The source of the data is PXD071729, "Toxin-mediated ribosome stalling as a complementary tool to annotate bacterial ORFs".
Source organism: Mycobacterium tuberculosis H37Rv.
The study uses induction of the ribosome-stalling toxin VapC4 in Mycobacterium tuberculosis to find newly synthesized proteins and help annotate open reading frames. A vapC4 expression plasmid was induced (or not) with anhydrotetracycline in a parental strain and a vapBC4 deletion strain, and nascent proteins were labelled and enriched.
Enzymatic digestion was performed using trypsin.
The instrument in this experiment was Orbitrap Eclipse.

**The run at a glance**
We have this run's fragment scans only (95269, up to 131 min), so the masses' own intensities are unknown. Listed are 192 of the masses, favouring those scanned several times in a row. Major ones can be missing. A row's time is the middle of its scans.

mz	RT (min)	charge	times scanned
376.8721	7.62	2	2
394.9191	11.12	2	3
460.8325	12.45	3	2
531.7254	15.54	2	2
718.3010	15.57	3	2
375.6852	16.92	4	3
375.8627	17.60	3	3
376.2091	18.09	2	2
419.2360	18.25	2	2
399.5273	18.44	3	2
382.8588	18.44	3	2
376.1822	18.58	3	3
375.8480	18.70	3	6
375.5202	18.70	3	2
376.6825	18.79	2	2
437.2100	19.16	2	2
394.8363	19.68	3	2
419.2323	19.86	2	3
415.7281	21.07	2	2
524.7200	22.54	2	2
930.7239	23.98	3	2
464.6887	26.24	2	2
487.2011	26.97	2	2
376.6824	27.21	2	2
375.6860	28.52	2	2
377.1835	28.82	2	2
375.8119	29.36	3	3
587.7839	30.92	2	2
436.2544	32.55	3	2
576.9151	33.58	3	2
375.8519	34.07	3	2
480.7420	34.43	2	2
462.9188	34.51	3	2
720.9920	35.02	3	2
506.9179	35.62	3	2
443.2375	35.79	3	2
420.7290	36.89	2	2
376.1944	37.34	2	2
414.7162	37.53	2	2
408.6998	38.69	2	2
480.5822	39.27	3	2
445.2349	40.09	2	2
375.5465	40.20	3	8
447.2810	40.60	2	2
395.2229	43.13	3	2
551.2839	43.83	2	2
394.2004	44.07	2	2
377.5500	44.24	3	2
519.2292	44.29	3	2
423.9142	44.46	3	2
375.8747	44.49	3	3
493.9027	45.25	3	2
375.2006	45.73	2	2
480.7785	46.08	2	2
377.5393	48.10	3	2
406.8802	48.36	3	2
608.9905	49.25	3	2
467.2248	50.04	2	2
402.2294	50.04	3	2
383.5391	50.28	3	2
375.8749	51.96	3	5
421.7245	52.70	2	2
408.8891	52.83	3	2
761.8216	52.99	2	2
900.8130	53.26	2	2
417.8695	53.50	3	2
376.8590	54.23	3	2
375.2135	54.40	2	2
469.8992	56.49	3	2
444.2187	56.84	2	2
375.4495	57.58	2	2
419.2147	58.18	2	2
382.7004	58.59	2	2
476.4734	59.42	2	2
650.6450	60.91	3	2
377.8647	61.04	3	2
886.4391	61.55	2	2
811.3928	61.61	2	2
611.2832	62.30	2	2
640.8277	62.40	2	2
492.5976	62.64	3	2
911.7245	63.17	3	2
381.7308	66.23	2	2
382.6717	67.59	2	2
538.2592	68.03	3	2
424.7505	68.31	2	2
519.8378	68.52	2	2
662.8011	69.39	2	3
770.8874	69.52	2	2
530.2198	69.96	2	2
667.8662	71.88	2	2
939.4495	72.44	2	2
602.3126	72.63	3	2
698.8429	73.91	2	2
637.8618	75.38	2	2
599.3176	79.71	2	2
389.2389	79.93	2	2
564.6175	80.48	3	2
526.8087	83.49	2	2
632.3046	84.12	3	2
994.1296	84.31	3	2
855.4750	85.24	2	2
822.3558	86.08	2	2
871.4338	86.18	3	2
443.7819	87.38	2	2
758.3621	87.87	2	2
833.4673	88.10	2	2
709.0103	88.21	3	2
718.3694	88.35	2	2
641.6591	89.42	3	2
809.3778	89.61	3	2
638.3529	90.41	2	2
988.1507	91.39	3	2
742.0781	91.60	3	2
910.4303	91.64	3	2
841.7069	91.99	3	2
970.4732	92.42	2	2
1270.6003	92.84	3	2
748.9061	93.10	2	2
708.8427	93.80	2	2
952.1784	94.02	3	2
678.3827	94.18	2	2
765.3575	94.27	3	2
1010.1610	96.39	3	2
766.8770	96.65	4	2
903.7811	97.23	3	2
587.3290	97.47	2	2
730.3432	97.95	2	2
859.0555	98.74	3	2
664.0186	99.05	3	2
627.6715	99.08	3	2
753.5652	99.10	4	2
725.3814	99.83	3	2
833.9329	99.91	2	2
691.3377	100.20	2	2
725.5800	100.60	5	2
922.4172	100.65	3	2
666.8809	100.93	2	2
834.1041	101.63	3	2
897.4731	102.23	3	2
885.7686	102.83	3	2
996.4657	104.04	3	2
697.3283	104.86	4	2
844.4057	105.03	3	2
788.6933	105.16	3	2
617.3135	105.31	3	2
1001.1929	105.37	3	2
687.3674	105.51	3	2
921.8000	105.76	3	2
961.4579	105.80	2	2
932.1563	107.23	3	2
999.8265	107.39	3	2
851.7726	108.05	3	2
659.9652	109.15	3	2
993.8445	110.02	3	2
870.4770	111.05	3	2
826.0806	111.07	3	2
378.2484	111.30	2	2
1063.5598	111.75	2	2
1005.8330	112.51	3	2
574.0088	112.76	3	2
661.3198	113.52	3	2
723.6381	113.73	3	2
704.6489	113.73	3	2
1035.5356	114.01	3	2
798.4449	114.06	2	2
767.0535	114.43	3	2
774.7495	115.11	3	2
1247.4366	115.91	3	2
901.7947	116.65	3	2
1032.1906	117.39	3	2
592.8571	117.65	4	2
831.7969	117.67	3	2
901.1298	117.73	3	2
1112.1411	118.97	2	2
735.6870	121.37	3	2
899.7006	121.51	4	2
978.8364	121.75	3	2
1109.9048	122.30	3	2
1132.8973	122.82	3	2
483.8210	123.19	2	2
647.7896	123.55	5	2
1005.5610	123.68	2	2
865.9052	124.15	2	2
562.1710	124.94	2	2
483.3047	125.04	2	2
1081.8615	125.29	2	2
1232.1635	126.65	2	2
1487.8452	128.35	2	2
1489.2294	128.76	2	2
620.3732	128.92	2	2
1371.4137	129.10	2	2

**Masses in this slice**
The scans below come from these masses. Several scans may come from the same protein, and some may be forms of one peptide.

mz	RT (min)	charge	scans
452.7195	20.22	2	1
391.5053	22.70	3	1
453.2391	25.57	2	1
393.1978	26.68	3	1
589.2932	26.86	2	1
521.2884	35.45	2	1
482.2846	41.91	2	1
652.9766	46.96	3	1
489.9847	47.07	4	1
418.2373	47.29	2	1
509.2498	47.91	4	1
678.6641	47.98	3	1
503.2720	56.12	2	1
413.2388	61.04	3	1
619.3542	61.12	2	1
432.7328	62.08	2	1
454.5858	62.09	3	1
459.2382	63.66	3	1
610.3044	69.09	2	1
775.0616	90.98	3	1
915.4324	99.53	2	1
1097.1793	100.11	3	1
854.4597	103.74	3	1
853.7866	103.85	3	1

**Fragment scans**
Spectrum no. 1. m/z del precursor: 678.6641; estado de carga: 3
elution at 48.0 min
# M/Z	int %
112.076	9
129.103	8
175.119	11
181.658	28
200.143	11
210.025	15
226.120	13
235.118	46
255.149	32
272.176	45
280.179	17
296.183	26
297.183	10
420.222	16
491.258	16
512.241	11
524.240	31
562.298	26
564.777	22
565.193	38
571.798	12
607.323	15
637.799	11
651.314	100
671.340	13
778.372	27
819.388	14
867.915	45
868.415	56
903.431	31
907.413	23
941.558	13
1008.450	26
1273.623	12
Identified fragments: 175.119 -> y(1), 420.222 -> y(4), 491.258 -> y(5), 562.298 -> y(6), 778.372 -> y(8), 907.413 -> y(9), 819.388 -> y(15)++, 867.915 -> y(16)++, 272.176 -> a(2), 868.415 -> y(16)++ 13C
Top hit: WLPHVQHQTETDAAGSTR, probability 99%
Protein: ESX-1 secretion system protein EccCa1 (eccCa1, P9WNB3)

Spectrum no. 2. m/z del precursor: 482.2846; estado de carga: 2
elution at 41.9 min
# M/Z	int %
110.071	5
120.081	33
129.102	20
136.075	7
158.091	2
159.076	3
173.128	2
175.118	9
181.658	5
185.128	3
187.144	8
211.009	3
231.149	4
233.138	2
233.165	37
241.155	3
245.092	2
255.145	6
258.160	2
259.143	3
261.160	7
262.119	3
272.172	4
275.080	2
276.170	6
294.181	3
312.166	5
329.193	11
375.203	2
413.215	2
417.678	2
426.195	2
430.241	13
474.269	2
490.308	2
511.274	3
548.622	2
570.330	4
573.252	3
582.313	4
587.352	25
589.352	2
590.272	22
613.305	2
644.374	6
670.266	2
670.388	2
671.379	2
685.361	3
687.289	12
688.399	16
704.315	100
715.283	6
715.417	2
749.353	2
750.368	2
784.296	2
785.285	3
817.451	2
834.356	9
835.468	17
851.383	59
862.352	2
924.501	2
Identified fragments: 175.118 -> y(1), 587.352 -> y(5), 294.181 -> y(5)++, 835.468 -> y(7), 276.170 -> b(2), 474.269 -> b(4), 688.399 -> b(6), 158.091 -> y(1)-NH3, 570.330 -> y(5)-NH3, 817.451 -> y(7)-H2O, 258.160 -> b(2)-H2O, 259.143 -> b(2)-NH3, 670.388 -> b(6)-H2O, 671.379 -> b(6)-NH3, 120.081 -> imm(F)
Top hit: KFTPTITR, probability 99%
Protein: ESX-1 secretion system protein EccCa1 (eccCa1, P9WNB3)
Probably mixed in: IFNC(cam)TGPR (2+), giving 261.160 -> b(2), 272.172 -> y(2), 329.193 -> y(3), 375.203 -> b(3), 430.241 -> y(4), 590.272 -> y(5), 704.315 -> y(6), 851.383 -> y(7)

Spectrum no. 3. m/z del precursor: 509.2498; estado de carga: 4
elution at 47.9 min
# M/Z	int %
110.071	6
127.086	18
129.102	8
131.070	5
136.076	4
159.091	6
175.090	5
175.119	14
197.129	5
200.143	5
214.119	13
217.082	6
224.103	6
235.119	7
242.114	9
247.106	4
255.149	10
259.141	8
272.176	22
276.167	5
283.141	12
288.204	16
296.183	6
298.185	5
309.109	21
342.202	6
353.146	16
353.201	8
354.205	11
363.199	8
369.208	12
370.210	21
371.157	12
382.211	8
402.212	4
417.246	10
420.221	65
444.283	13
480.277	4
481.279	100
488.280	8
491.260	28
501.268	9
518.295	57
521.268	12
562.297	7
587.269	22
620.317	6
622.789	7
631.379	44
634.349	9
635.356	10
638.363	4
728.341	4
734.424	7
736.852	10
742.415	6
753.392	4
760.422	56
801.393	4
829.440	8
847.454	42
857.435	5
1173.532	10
Same neutral mass as scan 1, at another charge and at about the same time. Recurring here: that scan's y(1), y(4), y(5) and y(6).
Identified fragments: 175.119 -> y(1), 276.167 -> y(2), 363.199 -> y(3), 420.221 -> y(4), 491.260 -> y(5), 562.297 -> y(6), 736.852 -> b(12)++, 259.141 -> y(2)-NH3, 402.212 -> y(4)-H2O, 728.341 -> b(12)-NH3++, 272.176 -> a(2), 110.071 -> imm(H), 159.091 -> imm(W)
Top hit: WLPHVQHQTETDAAGSTR, probability 90%
Protein: ESX-1 secretion system protein EccCa1 (eccCa1, P9WNB3)

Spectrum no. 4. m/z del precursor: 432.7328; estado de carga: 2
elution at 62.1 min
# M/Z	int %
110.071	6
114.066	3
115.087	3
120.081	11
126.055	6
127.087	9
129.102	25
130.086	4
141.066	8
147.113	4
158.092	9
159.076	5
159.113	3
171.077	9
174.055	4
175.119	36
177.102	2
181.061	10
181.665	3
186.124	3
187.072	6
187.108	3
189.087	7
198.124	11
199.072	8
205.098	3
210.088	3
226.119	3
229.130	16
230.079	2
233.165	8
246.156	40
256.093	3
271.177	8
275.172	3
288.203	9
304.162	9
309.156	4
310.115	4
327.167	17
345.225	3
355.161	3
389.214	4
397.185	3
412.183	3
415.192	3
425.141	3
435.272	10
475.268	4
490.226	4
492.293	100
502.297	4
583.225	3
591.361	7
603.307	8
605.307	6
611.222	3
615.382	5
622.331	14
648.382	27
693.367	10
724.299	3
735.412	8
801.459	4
Identified fragments: 175.119 -> y(1), 288.203 -> y(2), 435.272 -> y(3), 492.293 -> y(4), 591.361 -> y(5), 648.382 -> y(6), 735.412 -> y(7), 158.092 -> y(1)-NH3, 271.177 -> y(2)-NH3, 475.268 -> y(4)-NH3, 199.072 -> b(2)-H2O, 256.093 -> b(3)-H2O, 355.161 -> b(4)-H2O, 412.183 -> b(5)-H2O, 189.087 -> a(2), 177.102 -> internal-GF-CO, 205.098 -> internal-GF, 120.081 -> imm(F)
Top hit: ESGVGFLR, probability 99%
Protein: ESX-1 secretion system protein EccCa1 (eccCa1, P9WNB3)

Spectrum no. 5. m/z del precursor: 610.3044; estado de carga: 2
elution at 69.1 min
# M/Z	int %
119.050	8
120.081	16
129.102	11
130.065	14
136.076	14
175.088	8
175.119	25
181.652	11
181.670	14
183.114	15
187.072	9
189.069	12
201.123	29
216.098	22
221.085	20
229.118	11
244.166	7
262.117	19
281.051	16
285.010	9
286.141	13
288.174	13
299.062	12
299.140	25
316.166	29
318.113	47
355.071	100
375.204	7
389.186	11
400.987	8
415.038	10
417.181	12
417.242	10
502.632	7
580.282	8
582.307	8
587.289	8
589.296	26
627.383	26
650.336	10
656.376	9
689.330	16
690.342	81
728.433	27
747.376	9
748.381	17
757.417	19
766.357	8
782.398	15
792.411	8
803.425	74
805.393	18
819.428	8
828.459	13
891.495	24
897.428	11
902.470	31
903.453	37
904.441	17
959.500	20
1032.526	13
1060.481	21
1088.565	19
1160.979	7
Identified fragments: 175.119 -> y(1), 589.296 -> y(5), 690.342 -> y(6), 803.425 -> y(7), 1088.565 -> y(10), 189.069 -> b(2), 318.113 -> b(3), 417.181 -> b(4), 389.186 -> a(4), 286.141 -> internal-GEV
Top hit: MGEVLTGELDR, probability 99%
Protein: ESX-1 secretion system protein EccCa1 (eccCa1, P9WNB3)

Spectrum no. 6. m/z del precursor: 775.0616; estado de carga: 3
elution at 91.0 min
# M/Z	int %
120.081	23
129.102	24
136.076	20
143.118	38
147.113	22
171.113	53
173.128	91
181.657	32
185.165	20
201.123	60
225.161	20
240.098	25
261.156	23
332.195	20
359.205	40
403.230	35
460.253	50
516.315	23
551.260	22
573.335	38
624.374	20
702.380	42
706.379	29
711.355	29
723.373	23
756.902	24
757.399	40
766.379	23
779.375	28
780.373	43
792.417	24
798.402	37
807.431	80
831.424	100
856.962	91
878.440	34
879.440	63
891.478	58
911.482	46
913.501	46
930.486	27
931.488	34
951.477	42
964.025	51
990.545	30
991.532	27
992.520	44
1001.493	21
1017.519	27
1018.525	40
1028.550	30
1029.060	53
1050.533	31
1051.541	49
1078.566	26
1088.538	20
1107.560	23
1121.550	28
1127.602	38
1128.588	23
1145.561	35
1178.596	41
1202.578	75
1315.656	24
Identified fragments: 359.205 -> y(3), 460.253 -> y(4), 573.335 -> y(5), 702.380 -> y(6), 831.424 -> y(7), 930.486 -> y(8), 1017.519 -> y(9), 807.431 -> y(15)++, 171.113 -> b(2), 951.477 -> b(8), 1050.533 -> b(9), 1107.560 -> b(10), 1178.596 -> b(11), 143.118 -> a(2)
Top hit: VATDWHQLVGAQSVEEITPSR, probability 99%
Protein: ESX-1 secretion system protein EccCa1 (eccCa1, P9WNB3)
Probably mixed in: TVADPGSLGIVLGGSGNGEQIAANK (3+), giving 147.113 -> y(1), 201.123 -> b(2), 261.156 -> y(2), 332.195 -> y(3), 403.230 -> y(4), 516.315 -> y(5), 798.402 -> b(9), 911.482 -> b(10), 1088.538 -> y(11), 1145.561 -> y(12), 1202.578 -> y(13), 1315.656 -> y(14)

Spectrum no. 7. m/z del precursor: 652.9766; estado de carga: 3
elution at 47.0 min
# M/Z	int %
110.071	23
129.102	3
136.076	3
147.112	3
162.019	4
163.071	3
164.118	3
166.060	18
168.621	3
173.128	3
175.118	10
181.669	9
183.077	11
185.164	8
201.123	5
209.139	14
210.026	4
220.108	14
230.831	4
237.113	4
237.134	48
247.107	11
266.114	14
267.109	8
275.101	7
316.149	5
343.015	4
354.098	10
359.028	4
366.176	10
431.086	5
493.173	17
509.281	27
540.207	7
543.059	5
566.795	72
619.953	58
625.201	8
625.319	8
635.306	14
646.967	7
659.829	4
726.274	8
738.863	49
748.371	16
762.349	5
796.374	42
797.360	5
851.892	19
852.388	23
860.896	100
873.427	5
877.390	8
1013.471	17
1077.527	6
Identified fragments: 175.118 -> y(1), 748.371 -> y(6), 509.281 -> y(8)++, 566.795 -> y(9)++, 659.829 -> y(11)++, 738.863 -> y(13)++, 796.374 -> y(14)++, 860.896 -> y(15)++, 619.953 -> y(16)+++, 237.134 -> b(2), 366.176 -> b(3), 851.892 -> y(15)-H2O++, 852.388 -> y(15)-NH3++, 209.139 -> a(2), 646.967 -> p-H2O+++, 267.109 -> internal-HE, 110.071 -> imm(H)
Top hit: VHEDGTADDRLPNQSFR, probability 99%
Protein: ESX-1 secretion system protein EccCa1 (eccCa1, P9WNB3)

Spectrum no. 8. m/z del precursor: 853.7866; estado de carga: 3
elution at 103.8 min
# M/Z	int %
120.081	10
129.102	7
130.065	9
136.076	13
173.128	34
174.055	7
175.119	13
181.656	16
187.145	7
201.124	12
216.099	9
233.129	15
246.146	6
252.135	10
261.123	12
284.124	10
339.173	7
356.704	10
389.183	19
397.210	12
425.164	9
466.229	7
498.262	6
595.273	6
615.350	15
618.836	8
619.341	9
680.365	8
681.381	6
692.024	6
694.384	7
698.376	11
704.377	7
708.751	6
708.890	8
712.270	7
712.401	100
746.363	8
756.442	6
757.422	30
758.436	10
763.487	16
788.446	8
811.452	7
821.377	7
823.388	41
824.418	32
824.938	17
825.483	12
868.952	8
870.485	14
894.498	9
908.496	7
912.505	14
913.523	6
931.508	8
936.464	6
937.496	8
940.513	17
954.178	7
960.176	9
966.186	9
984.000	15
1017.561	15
Identified fragments: 615.350 -> y(6), 712.401 -> y(7), 356.704 -> y(7)++, 825.483 -> y(8), 940.513 -> y(9), 931.508 -> y(18)++, 498.262 -> b(5), 698.376 -> b(7), 811.452 -> b(8), 912.505 -> b(9), 129.102 -> y(1)-H2O, 694.384 -> y(7)-H2O, 680.365 -> b(7)-H2O, 894.498 -> b(9)-H2O, 187.145 -> a(2), 284.124 -> internal-PGE, 397.210 -> internal-PGEI, 595.273 -> internal-PPDDLG
Top hit: LTPGEISLTPPDDLGIDIPPSGVQK, probability 90%
Protein: ESX-1 secretion system protein EccCa1 (eccCa1, P9WNB3)

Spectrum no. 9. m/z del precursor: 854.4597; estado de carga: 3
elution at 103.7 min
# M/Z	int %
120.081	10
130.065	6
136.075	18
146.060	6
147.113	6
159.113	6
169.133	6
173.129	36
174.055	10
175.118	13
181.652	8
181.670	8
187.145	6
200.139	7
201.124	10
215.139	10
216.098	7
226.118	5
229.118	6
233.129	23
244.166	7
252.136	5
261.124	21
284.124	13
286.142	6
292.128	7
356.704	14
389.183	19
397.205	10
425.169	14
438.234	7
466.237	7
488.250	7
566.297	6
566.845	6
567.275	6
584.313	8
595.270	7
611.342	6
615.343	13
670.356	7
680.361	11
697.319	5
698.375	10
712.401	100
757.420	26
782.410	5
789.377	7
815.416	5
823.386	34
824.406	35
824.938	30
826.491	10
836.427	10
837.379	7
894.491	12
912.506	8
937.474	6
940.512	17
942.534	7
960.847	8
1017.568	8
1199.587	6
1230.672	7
Identified fragments: 147.113 -> y(1), 615.343 -> y(6), 712.401 -> y(7), 356.704 -> y(7)++, 940.512 -> y(9), 782.410 -> y(23)+++, 215.139 -> b(2), 611.342 -> b(6), 698.375 -> b(7), 912.506 -> b(9), 680.361 -> b(7)-H2O, 894.491 -> b(9)-H2O, 187.145 -> a(2), 284.124 -> internal-PGE, 286.142 -> internal-DLG, 425.169 -> internal-PPDD, 438.234 -> internal-PPSGV, 566.297 -> internal-PPSGVQ, 595.270 -> internal-PPDDLG
Top hit: LTPGEISLTPPDDLGIDIPPSGVQK as its M+2 isotope, probability 90%
Protein: ESX-1 secretion system protein EccCa1 (eccCa1, P9WNB3)

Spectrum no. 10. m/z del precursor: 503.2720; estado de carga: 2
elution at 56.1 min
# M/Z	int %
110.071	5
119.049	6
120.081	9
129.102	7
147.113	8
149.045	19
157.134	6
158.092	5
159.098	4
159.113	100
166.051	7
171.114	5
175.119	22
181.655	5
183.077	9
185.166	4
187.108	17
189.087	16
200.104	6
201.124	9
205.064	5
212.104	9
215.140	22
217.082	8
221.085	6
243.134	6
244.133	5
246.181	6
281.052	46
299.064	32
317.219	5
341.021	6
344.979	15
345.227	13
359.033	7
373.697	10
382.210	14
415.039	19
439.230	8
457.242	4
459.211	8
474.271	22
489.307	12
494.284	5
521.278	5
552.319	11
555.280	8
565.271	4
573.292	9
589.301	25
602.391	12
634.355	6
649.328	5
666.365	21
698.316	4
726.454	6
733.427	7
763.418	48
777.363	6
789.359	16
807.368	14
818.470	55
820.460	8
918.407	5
Identified fragments: 175.119 -> y(1), 439.230 -> y(3), 552.319 -> y(4), 666.365 -> y(5), 763.418 -> y(6), 382.210 -> y(6)++, 243.134 -> b(2), 158.092 -> y(1)-NH3, 649.328 -> y(5)-NH3, 373.697 -> y(6)-NH3++, 215.140 -> a(2), 589.301 -> internal-PNLTY
Top hit: LEPNLTYR, probability 99%
Protein: ESX-1 secretion system protein EccCa1 (eccCa1, P9WNB3)
Probably mixed in: SVSELTAAVK (2+), giving 147.113 -> y(1), 187.108 -> b(2), 246.181 -> y(2), 317.219 -> y(3), 489.307 -> y(5), 602.391 -> y(6), 818.470 -> y(8)

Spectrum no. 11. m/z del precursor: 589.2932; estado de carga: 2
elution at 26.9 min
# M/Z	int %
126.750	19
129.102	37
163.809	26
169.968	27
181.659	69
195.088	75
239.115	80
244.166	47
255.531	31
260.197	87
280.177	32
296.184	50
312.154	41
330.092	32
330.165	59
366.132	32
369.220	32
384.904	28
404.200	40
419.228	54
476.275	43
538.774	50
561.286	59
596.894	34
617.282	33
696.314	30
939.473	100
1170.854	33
Identified fragments: 244.166 -> y(2), 404.200 -> y(3), 939.473 -> y(8), 538.774 -> y(9)++, 239.115 -> b(2), 129.102 -> y(1)-H2O
Top hit: THGLIHDC(cam)PK, probability 90%
Protein: ESX-1 secretion system protein EccCa1 (eccCa1, P9WNB3)

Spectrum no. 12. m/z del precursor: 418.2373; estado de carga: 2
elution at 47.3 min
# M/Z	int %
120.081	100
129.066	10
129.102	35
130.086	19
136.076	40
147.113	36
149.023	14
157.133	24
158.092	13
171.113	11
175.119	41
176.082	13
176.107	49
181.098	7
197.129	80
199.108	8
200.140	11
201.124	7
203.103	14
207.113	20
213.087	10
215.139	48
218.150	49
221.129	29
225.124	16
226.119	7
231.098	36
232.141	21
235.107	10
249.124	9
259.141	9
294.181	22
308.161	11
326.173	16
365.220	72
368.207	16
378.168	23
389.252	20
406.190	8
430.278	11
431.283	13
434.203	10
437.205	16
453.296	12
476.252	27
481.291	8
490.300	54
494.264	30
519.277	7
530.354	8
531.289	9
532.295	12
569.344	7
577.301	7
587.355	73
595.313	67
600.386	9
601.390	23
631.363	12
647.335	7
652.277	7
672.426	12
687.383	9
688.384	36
Relative to scan 2, this peptide measures about 128.09 Da lighter. Shared peaks include that scan's y(1), y(5) and y(5)++.
Identified fragments: 175.119 -> y(1), 389.252 -> y(3), 490.300 -> y(4), 587.355 -> y(5), 294.181 -> y(5)++, 249.124 -> b(2), 158.092 -> y(1)-NH3, 259.141 -> y(2)-NH3, 569.344 -> y(5)-H2O, 221.129 -> a(2), 120.081 -> imm(F)
Top hit: FTPTITR, probability 90%
Protein: ESX-1 secretion system protein EccCa1 (eccCa1, P9WNB3)

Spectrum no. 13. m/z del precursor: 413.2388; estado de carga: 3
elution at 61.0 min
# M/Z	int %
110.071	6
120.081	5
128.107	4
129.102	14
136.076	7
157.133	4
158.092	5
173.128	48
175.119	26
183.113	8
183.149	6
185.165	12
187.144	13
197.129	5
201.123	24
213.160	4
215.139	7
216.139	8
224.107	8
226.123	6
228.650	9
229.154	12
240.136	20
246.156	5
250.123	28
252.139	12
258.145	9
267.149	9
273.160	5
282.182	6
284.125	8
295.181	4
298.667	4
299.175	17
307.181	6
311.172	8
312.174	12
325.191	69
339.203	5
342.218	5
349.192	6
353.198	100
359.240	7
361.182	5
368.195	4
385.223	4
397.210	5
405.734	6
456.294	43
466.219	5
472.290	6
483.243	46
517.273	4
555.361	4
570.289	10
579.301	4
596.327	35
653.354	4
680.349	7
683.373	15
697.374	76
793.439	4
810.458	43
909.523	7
Identified fragments: 175.119 -> y(1), 312.174 -> y(2), 483.243 -> y(4), 596.327 -> y(5), 298.667 -> y(5)++, 697.374 -> y(6), 349.192 -> y(6)++, 810.458 -> y(7), 405.734 -> y(7)++, 909.523 -> y(8), 158.092 -> y(1)-NH3, 466.219 -> y(4)-NH3, 579.301 -> y(5)-NH3, 680.349 -> y(6)-NH3, 793.439 -> y(7)-NH3, 311.172 -> b(4)-H2O, 240.136 -> internal-GVT-H2O, 258.145 -> internal-GVT, 110.071 -> imm(H)
Top hit: AGVTVITLGNHR, probability 99%
Protein: ESX-1 secretion system protein EccCa1 (eccCa1, P9WNB3)
Probably mixed in: TGKPDALVPLAR (3+), giving 246.156 -> y(2), 359.240 -> y(3), 456.294 -> y(4), 555.361 -> y(5), 570.289 -> b(6), 683.373 -> b(7)

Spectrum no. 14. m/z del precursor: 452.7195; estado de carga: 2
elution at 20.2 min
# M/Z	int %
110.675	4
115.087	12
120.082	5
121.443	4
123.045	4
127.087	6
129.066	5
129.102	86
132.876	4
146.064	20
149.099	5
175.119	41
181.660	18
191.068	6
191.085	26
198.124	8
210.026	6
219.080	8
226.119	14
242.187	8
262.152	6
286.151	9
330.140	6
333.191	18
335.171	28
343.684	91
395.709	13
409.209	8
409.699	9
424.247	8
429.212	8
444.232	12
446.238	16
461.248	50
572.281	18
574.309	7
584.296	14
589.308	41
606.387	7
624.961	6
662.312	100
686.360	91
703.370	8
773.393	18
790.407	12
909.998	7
Identified fragments: 175.119 -> y(1), 262.152 -> y(2), 333.191 -> y(3), 461.248 -> y(4), 589.308 -> y(5), 686.360 -> y(6), 343.684 -> y(6)++, 773.393 -> y(7), 219.080 -> b(2), 572.281 -> y(5)-NH3, 286.151 -> y(5)-H2O++, 335.171 -> y(6)-NH3++, 191.085 -> a(2), 198.124 -> internal-PQ-CO, 226.119 -> internal-PQ
Top hit: MSPQQASR, probability 99%
Protein: ESX-1 secretion system protein EccCa1 (eccCa1, P9WNB3)

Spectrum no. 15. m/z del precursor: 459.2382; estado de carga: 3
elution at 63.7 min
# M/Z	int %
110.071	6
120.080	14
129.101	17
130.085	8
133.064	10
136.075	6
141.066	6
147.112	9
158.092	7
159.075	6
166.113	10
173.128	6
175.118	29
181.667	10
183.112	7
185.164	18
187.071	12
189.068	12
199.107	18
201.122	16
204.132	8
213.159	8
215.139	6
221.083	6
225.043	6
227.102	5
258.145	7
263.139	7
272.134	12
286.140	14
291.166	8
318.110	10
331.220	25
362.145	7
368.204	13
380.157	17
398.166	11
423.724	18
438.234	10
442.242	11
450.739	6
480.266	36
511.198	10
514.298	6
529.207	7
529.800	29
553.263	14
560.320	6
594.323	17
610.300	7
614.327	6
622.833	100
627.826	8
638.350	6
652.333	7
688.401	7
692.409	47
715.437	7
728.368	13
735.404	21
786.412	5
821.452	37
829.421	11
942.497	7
Compared with scan 5, the neutral mass is about 156.10 Da heavier. The peaks in common include scan 5's b(2), b(3) and y(1).
Identified fragments: 175.118 -> y(1), 331.220 -> y(2), 166.113 -> y(2)++, 423.724 -> y(7)++, 480.266 -> y(8)++, 529.800 -> y(9)++, 594.323 -> y(10)++, 622.833 -> y(11)++, 189.068 -> b(2), 318.110 -> b(3), 158.092 -> y(1)-NH3, 728.368 -> y(6)-NH3, 829.421 -> y(7)-NH3, 942.497 -> y(8)-NH3, 286.140 -> internal-GEV
Top hit: MGEVLTGELDRR, probability 99%
Protein: ESX-1 secretion system protein EccCa1 (eccCa1, P9WNB3)
Probably mixed in: NAIHSSIVDFSGK (3+), giving 147.112 -> y(1), 204.132 -> y(2), 291.166 -> y(3), 438.234 -> y(4), 553.263 -> y(5), 652.333 -> y(6)

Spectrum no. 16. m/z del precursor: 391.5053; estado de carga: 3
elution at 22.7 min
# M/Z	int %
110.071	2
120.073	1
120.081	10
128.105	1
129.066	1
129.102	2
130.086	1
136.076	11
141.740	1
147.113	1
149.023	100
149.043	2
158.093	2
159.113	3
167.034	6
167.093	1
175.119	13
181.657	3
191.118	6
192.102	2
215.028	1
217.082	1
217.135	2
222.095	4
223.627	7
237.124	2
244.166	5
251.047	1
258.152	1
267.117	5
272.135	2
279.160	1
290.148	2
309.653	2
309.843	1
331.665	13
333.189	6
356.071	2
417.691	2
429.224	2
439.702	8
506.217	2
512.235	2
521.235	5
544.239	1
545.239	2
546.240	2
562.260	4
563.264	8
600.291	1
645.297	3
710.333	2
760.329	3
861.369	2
Identified fragments: 175.119 -> y(1), 290.148 -> y(2), 223.627 -> y(3)++, 331.665 -> y(5)++, 439.702 -> y(7)++, 521.235 -> y(8)++, 158.093 -> y(1)-NH3, 272.135 -> y(2)-H2O, 429.224 -> y(3)-NH3, 645.297 -> y(5)-NH3, 760.329 -> y(6)-NH3, 861.369 -> y(7)-NH3, 267.117 -> a(2), 136.076 -> imm(Y)
Top hit: MYTDTDRDR, probability 99%
Protein: ESX-1 secretion system protein EccCa1 (eccCa1, P9WNB3)

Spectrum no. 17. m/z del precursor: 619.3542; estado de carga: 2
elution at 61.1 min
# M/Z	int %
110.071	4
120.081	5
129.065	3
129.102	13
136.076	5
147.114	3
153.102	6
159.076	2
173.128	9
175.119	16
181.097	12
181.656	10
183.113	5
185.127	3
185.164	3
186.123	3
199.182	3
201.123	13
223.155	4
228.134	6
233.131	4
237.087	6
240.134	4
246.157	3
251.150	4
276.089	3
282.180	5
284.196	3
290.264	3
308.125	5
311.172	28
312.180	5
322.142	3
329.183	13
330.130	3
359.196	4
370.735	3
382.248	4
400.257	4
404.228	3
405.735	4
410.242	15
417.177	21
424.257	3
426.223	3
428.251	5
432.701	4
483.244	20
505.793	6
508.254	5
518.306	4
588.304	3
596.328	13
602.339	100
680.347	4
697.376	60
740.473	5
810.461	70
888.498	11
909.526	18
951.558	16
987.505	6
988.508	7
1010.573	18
Same neutral mass as scan 13, in a different charge state and at about the same time. Recurring here: scan 13's y(1), y(2), y(4), y(5), y(6), y(7), y(7)++ and y(8).
Identified fragments: 175.119 -> y(1), 312.180 -> y(2), 426.223 -> y(3), 483.244 -> y(4), 596.328 -> y(5), 697.376 -> y(6), 810.461 -> y(7), 405.735 -> y(7)++, 909.526 -> y(8), 1010.573 -> y(9), 505.793 -> y(9)++, 129.065 -> b(2), 228.134 -> b(3), 329.183 -> b(4), 428.251 -> b(5), 680.347 -> y(6)-NH3, 311.172 -> b(4)-H2O, 410.242 -> b(5)-H2O, 400.257 -> a(5), 173.128 -> internal-VT-CO, 183.113 -> internal-VT-H2O, 201.123 -> internal-VT, 110.071 -> imm(H)
Top hit: AGVTVITLGNHR, probability 99%
Protein: ESX-1 secretion system protein EccCa1 (eccCa1, P9WNB3)

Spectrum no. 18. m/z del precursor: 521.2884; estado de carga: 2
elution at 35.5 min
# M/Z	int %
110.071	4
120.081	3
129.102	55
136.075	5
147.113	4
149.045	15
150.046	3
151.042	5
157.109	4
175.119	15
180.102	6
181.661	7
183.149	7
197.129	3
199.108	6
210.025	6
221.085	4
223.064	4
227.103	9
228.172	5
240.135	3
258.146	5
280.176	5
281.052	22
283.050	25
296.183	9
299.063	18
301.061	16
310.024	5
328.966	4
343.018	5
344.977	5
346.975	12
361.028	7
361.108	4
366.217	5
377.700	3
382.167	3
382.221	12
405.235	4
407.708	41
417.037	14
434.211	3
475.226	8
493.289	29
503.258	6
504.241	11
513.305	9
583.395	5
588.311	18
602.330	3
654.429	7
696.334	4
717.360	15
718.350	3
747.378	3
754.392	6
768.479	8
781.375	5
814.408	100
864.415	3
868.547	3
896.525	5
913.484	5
Identified fragments: 175.119 -> y(1), 475.226 -> y(4), 588.311 -> y(5), 717.360 -> y(6), 814.408 -> y(7), 407.708 -> y(7)++, 913.484 -> y(8), 228.172 -> b(2), 157.109 -> y(1)-H2O
Top hit: KVPEINADR, probability 99%
Protein: ESX-1 secretion system protein EccCa1 (eccCa1, P9WNB3)

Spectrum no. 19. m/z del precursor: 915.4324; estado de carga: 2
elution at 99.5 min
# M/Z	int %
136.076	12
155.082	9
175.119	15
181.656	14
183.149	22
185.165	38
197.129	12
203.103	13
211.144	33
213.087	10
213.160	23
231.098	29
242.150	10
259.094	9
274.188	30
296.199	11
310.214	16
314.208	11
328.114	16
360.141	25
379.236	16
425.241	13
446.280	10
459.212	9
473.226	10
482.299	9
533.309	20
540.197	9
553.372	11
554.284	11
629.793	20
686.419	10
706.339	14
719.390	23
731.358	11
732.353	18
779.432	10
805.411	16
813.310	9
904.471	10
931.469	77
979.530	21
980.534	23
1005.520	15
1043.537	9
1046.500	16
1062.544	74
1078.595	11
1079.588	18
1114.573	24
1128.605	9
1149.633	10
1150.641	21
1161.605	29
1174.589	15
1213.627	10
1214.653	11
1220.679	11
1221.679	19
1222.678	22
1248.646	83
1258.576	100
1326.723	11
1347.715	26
Identified fragments: 446.280 -> y(3), 533.309 -> y(4), 719.390 -> y(5), 931.469 -> y(7), 1046.500 -> y(8), 1258.576 -> y(10), 629.793 -> y(10)++, 213.160 -> b(2), 314.208 -> b(3), 296.199 -> b(3)-H2O, 425.241 -> b(4)-H2O, 554.284 -> b(5)-H2O, 185.165 -> a(2), 328.114 -> internal-PDD, 360.141 -> internal-TEE, 473.226 -> internal-LTEE, 540.197 -> internal-PDDPD
Top hit: VLTEEPDDPDWSWLK, probability 99%
Protein: ESX-1 secretion system protein EccCa1 (eccCa1, P9WNB3)
Probably mixed in: TGLPLVSVGTVVTSEDVR (2+), giving 175.119 -> y(1), 274.188 -> y(2), 482.299 -> b(5), 706.339 -> y(6), 805.411 -> y(7), 904.471 -> y(8), 1005.520 -> y(9), 1062.544 -> y(10), 1248.646 -> y(12), 1347.715 -> y(13)

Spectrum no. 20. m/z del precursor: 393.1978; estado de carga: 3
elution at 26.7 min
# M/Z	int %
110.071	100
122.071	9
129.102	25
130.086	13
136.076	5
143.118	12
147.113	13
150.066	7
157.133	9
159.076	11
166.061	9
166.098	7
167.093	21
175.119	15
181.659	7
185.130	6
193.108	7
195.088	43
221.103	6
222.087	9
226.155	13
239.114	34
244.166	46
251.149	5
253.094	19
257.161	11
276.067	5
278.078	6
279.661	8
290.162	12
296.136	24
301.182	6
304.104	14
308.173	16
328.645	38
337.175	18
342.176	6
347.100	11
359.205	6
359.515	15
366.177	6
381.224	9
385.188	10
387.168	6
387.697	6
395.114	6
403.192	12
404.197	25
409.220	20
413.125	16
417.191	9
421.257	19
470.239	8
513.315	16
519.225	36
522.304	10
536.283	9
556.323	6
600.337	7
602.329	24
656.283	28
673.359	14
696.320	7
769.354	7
Same neutral mass as scan 11, in a different charge state and at about the same time. The peaks in common include that scan's b(2), y(2) and y(3).
Identified fragments: 147.113 -> y(1), 244.166 -> y(2), 404.197 -> y(3), 519.225 -> y(4), 656.283 -> y(5), 328.645 -> y(5)++, 385.188 -> y(6)++, 470.239 -> y(8)++, 359.515 -> y(9)+++, 239.114 -> b(2), 296.136 -> b(3), 409.220 -> b(4), 522.304 -> b(5), 387.697 -> b(7)++, 129.102 -> y(1)-H2O, 130.086 -> y(1)-NH3, 226.155 -> y(2)-H2O, 387.168 -> y(3)-NH3, 221.103 -> b(2)-H2O, 381.224 -> a(4), 167.093 -> internal-HG-CO, 195.088 -> internal-HG, 251.149 -> internal-IH, 253.094 -> internal-HD, 276.067 -> internal-DC(cam), 308.173 -> internal-HGL, 366.177 -> internal-IHD, 413.125 -> internal-HDC(cam), 421.257 -> internal-HGLI, 110.071 -> imm(H)
Top hit: THGLIHDC(cam)PK, probability 99%
Protein: ESX-1 secretion system protein EccCa1 (eccCa1, P9WNB3)

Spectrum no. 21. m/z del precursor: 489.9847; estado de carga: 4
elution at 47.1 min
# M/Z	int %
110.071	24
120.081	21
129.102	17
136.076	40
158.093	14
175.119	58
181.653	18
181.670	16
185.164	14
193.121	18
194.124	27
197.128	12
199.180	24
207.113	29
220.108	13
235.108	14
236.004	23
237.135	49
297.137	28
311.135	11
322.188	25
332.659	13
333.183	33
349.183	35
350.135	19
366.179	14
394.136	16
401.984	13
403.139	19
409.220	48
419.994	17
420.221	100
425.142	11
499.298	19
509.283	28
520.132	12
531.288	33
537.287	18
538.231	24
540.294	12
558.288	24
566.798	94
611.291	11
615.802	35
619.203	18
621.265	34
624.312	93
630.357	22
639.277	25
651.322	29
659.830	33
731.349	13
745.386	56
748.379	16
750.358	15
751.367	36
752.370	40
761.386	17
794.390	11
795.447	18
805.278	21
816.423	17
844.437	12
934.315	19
The same neutral mass as scan 7, at another charge and at about the same time. Shared peaks include scan 7's b(2), b(3), y(1), y(6), y(8)++, y(9)++ and y(11)++.
Identified fragments: 175.119 -> y(1), 322.188 -> y(2), 409.220 -> y(3), 537.287 -> y(4), 651.322 -> y(5), 748.379 -> y(6), 509.283 -> y(8)++, 566.798 -> y(9)++, 624.312 -> y(10)++, 659.830 -> y(11)++, 237.135 -> b(2), 366.179 -> b(3), 538.231 -> b(5), 639.277 -> b(6), 158.093 -> y(1)-NH3, 731.349 -> y(6)-NH3, 844.437 -> y(7)-NH3, 558.288 -> y(9)-NH3++, 615.802 -> y(10)-NH3++, 621.265 -> b(6)-H2O, 311.135 -> b(6)-H2O++, 110.071 -> imm(H), 120.081 -> imm(F)
Top hit: VHEDGTADDRLPNQSFR, probability 99%
Protein: ESX-1 secretion system protein EccCa1 (eccCa1, P9WNB3)
Probably mixed in: YADVGGELR (2+), giving 235.108 -> b(2), 350.135 -> b(3), 531.288 -> y(5), 630.357 -> y(6), 745.386 -> y(7), 816.423 -> y(8)

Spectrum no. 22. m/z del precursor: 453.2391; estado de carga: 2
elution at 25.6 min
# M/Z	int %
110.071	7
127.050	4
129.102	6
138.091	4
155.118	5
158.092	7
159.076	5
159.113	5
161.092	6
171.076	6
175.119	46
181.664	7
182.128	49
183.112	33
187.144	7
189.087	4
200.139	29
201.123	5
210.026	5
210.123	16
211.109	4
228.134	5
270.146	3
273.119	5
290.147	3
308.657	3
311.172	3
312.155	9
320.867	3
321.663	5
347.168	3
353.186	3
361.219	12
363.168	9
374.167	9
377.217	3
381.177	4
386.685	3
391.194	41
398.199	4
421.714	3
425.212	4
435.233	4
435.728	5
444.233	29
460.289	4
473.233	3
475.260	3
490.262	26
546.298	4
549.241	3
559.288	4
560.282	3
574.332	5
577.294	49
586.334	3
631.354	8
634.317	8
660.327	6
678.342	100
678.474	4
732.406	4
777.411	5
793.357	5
Identified fragments: 175.119 -> y(1), 290.147 -> y(2), 391.194 -> y(3), 490.262 -> y(4), 577.294 -> y(5), 678.342 -> y(6), 777.411 -> y(7), 228.134 -> b(2), 158.092 -> y(1)-NH3, 273.119 -> y(2)-NH3, 374.167 -> y(3)-NH3, 473.233 -> y(4)-NH3, 559.288 -> y(5)-H2O, 660.327 -> y(6)-H2O, 210.123 -> b(2)-H2O, 211.109 -> b(2)-NH3, 311.172 -> b(3)-H2O, 312.155 -> b(3)-NH3, 398.199 -> b(4)-H2O, 200.139 -> a(2), 444.233 -> p-H2O++, 161.092 -> internal-TS-CO, 171.076 -> internal-TS-H2O, 183.112 -> internal-VT-H2O, 189.087 -> internal-TS, 201.123 -> internal-VT
Top hit: QVTSVTDR, probability 99%
Protein: ESX-1 secretion system protein EccCa1 (eccCa1, P9WNB3)

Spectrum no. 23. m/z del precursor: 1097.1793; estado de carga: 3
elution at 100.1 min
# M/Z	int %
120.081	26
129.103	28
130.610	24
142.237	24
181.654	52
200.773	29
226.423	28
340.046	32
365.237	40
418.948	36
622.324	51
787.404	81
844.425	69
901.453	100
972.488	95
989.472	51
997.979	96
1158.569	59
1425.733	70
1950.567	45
Identified fragments: 787.404 -> y(7), 844.425 -> y(8), 901.453 -> y(9), 972.488 -> y(10), 1158.569 -> y(12), 997.979 -> y(21)++, 989.472 -> y(21)-NH3++, 120.081 -> imm(F)
Top hit: FSTFYISGPYMPPAAGVETNGEAGGPGQQTTR as its M+1 isotope, probability 60%
Protein: ESX-1 secretion system protein EccCa1 (eccCa1, P9WNB3), if the peptide is right

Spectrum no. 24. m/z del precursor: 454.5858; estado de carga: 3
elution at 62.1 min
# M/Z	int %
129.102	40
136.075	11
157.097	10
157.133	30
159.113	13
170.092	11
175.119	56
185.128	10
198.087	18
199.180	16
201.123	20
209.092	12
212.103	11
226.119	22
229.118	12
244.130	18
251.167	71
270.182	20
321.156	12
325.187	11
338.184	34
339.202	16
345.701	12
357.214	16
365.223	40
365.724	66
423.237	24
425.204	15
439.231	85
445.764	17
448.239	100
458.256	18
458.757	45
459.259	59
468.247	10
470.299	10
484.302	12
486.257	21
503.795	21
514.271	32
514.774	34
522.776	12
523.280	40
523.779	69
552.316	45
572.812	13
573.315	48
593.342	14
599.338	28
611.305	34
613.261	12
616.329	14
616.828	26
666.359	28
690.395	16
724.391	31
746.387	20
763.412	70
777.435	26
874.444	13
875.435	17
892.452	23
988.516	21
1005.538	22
Against scan 10, the neutral mass is about 356.21 Da heavier. The peaks in common include scan 10's y(1), y(3), y(4), y(5) and y(6). Shifted by that mass: that scan's b(2) to 599.338 (b(5) here).
Identified fragments: 175.119 -> y(1), 338.184 -> y(2), 439.231 -> y(3), 552.316 -> y(4), 666.359 -> y(5), 763.412 -> y(6), 892.452 -> y(7), 1005.538 -> y(8), 229.118 -> b(2), 357.214 -> b(3), 470.299 -> b(4), 599.338 -> b(5), 321.156 -> y(2)-NH3, 746.387 -> y(6)-NH3, 874.444 -> y(7)-H2O, 875.435 -> y(7)-NH3, 988.516 -> y(8)-NH3, 339.202 -> b(3)-H2O, 201.123 -> a(2), 325.187 -> internal-PNL, 486.257 -> internal-DKLE, 136.075 -> imm(Y)
Top hit: IDKLEPNLTYR, probability 99%
Protein: ESX-1 secretion system protein EccCa1 (eccCa1, P9WNB3)

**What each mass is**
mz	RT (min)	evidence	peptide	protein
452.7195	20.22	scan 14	MSPQQASR	eccCa1
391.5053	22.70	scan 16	MYTDTDRDR	eccCa1
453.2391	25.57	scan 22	QVTSVTDR	eccCa1
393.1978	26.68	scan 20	THGLIHDC(cam)PK	eccCa1
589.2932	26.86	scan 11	THGLIHDC(cam)PK	eccCa1
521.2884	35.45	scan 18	KVPEINADR	eccCa1
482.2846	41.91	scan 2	KFTPTITR	eccCa1
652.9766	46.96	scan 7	VHEDGTADDRLPNQSFR	eccCa1
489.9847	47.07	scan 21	VHEDGTADDRLPNQSFR	eccCa1
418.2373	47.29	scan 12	FTPTITR	eccCa1
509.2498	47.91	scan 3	WLPHVQHQTETDAAGSTR	eccCa1
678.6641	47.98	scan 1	WLPHVQHQTETDAAGSTR	eccCa1
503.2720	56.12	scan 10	LEPNLTYR	eccCa1
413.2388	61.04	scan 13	AGVTVITLGNHR	eccCa1
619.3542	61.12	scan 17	AGVTVITLGNHR	eccCa1
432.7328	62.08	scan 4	ESGVGFLR	eccCa1
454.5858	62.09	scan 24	IDKLEPNLTYR	eccCa1
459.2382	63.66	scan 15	MGEVLTGELDRR	eccCa1
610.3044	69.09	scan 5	MGEVLTGELDR	eccCa1
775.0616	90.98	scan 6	VATDWHQLVGAQSVEEITPSR	eccCa1
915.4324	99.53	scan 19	VLTEEPDDPDWSWLK	eccCa1
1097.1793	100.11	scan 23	FSTFYISGPYMPPAAGVETNGEAGGPGQQTTR as its M+1 isotope (uncertain)	eccCa1, if the peptide is right
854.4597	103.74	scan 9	LTPGEISLTPPDDLGIDIPPSGVQK as its M+2 isotope	eccCa1
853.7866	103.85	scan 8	LTPGEISLTPPDDLGIDIPPSGVQK	eccCa1

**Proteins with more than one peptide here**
- Scans 1, 2, 3, 4, 5, 6, 7, 8, 9, 10, 11, 12, 13, 14, 15, 16, 17, 18, 19, 20, 21, 22 and 24: 18 peptides of ESX-1 secretion system protein EccCa1 (eccCa1, P9WNB3). These scans cover residues 5-12, 16-40, 94-102, 206-215, 258-290, 337-348, 356-388, 413-433, 436-444, 544-555, 643-653 and 680-687 of its 747 residues. Scan 23 may belong here too.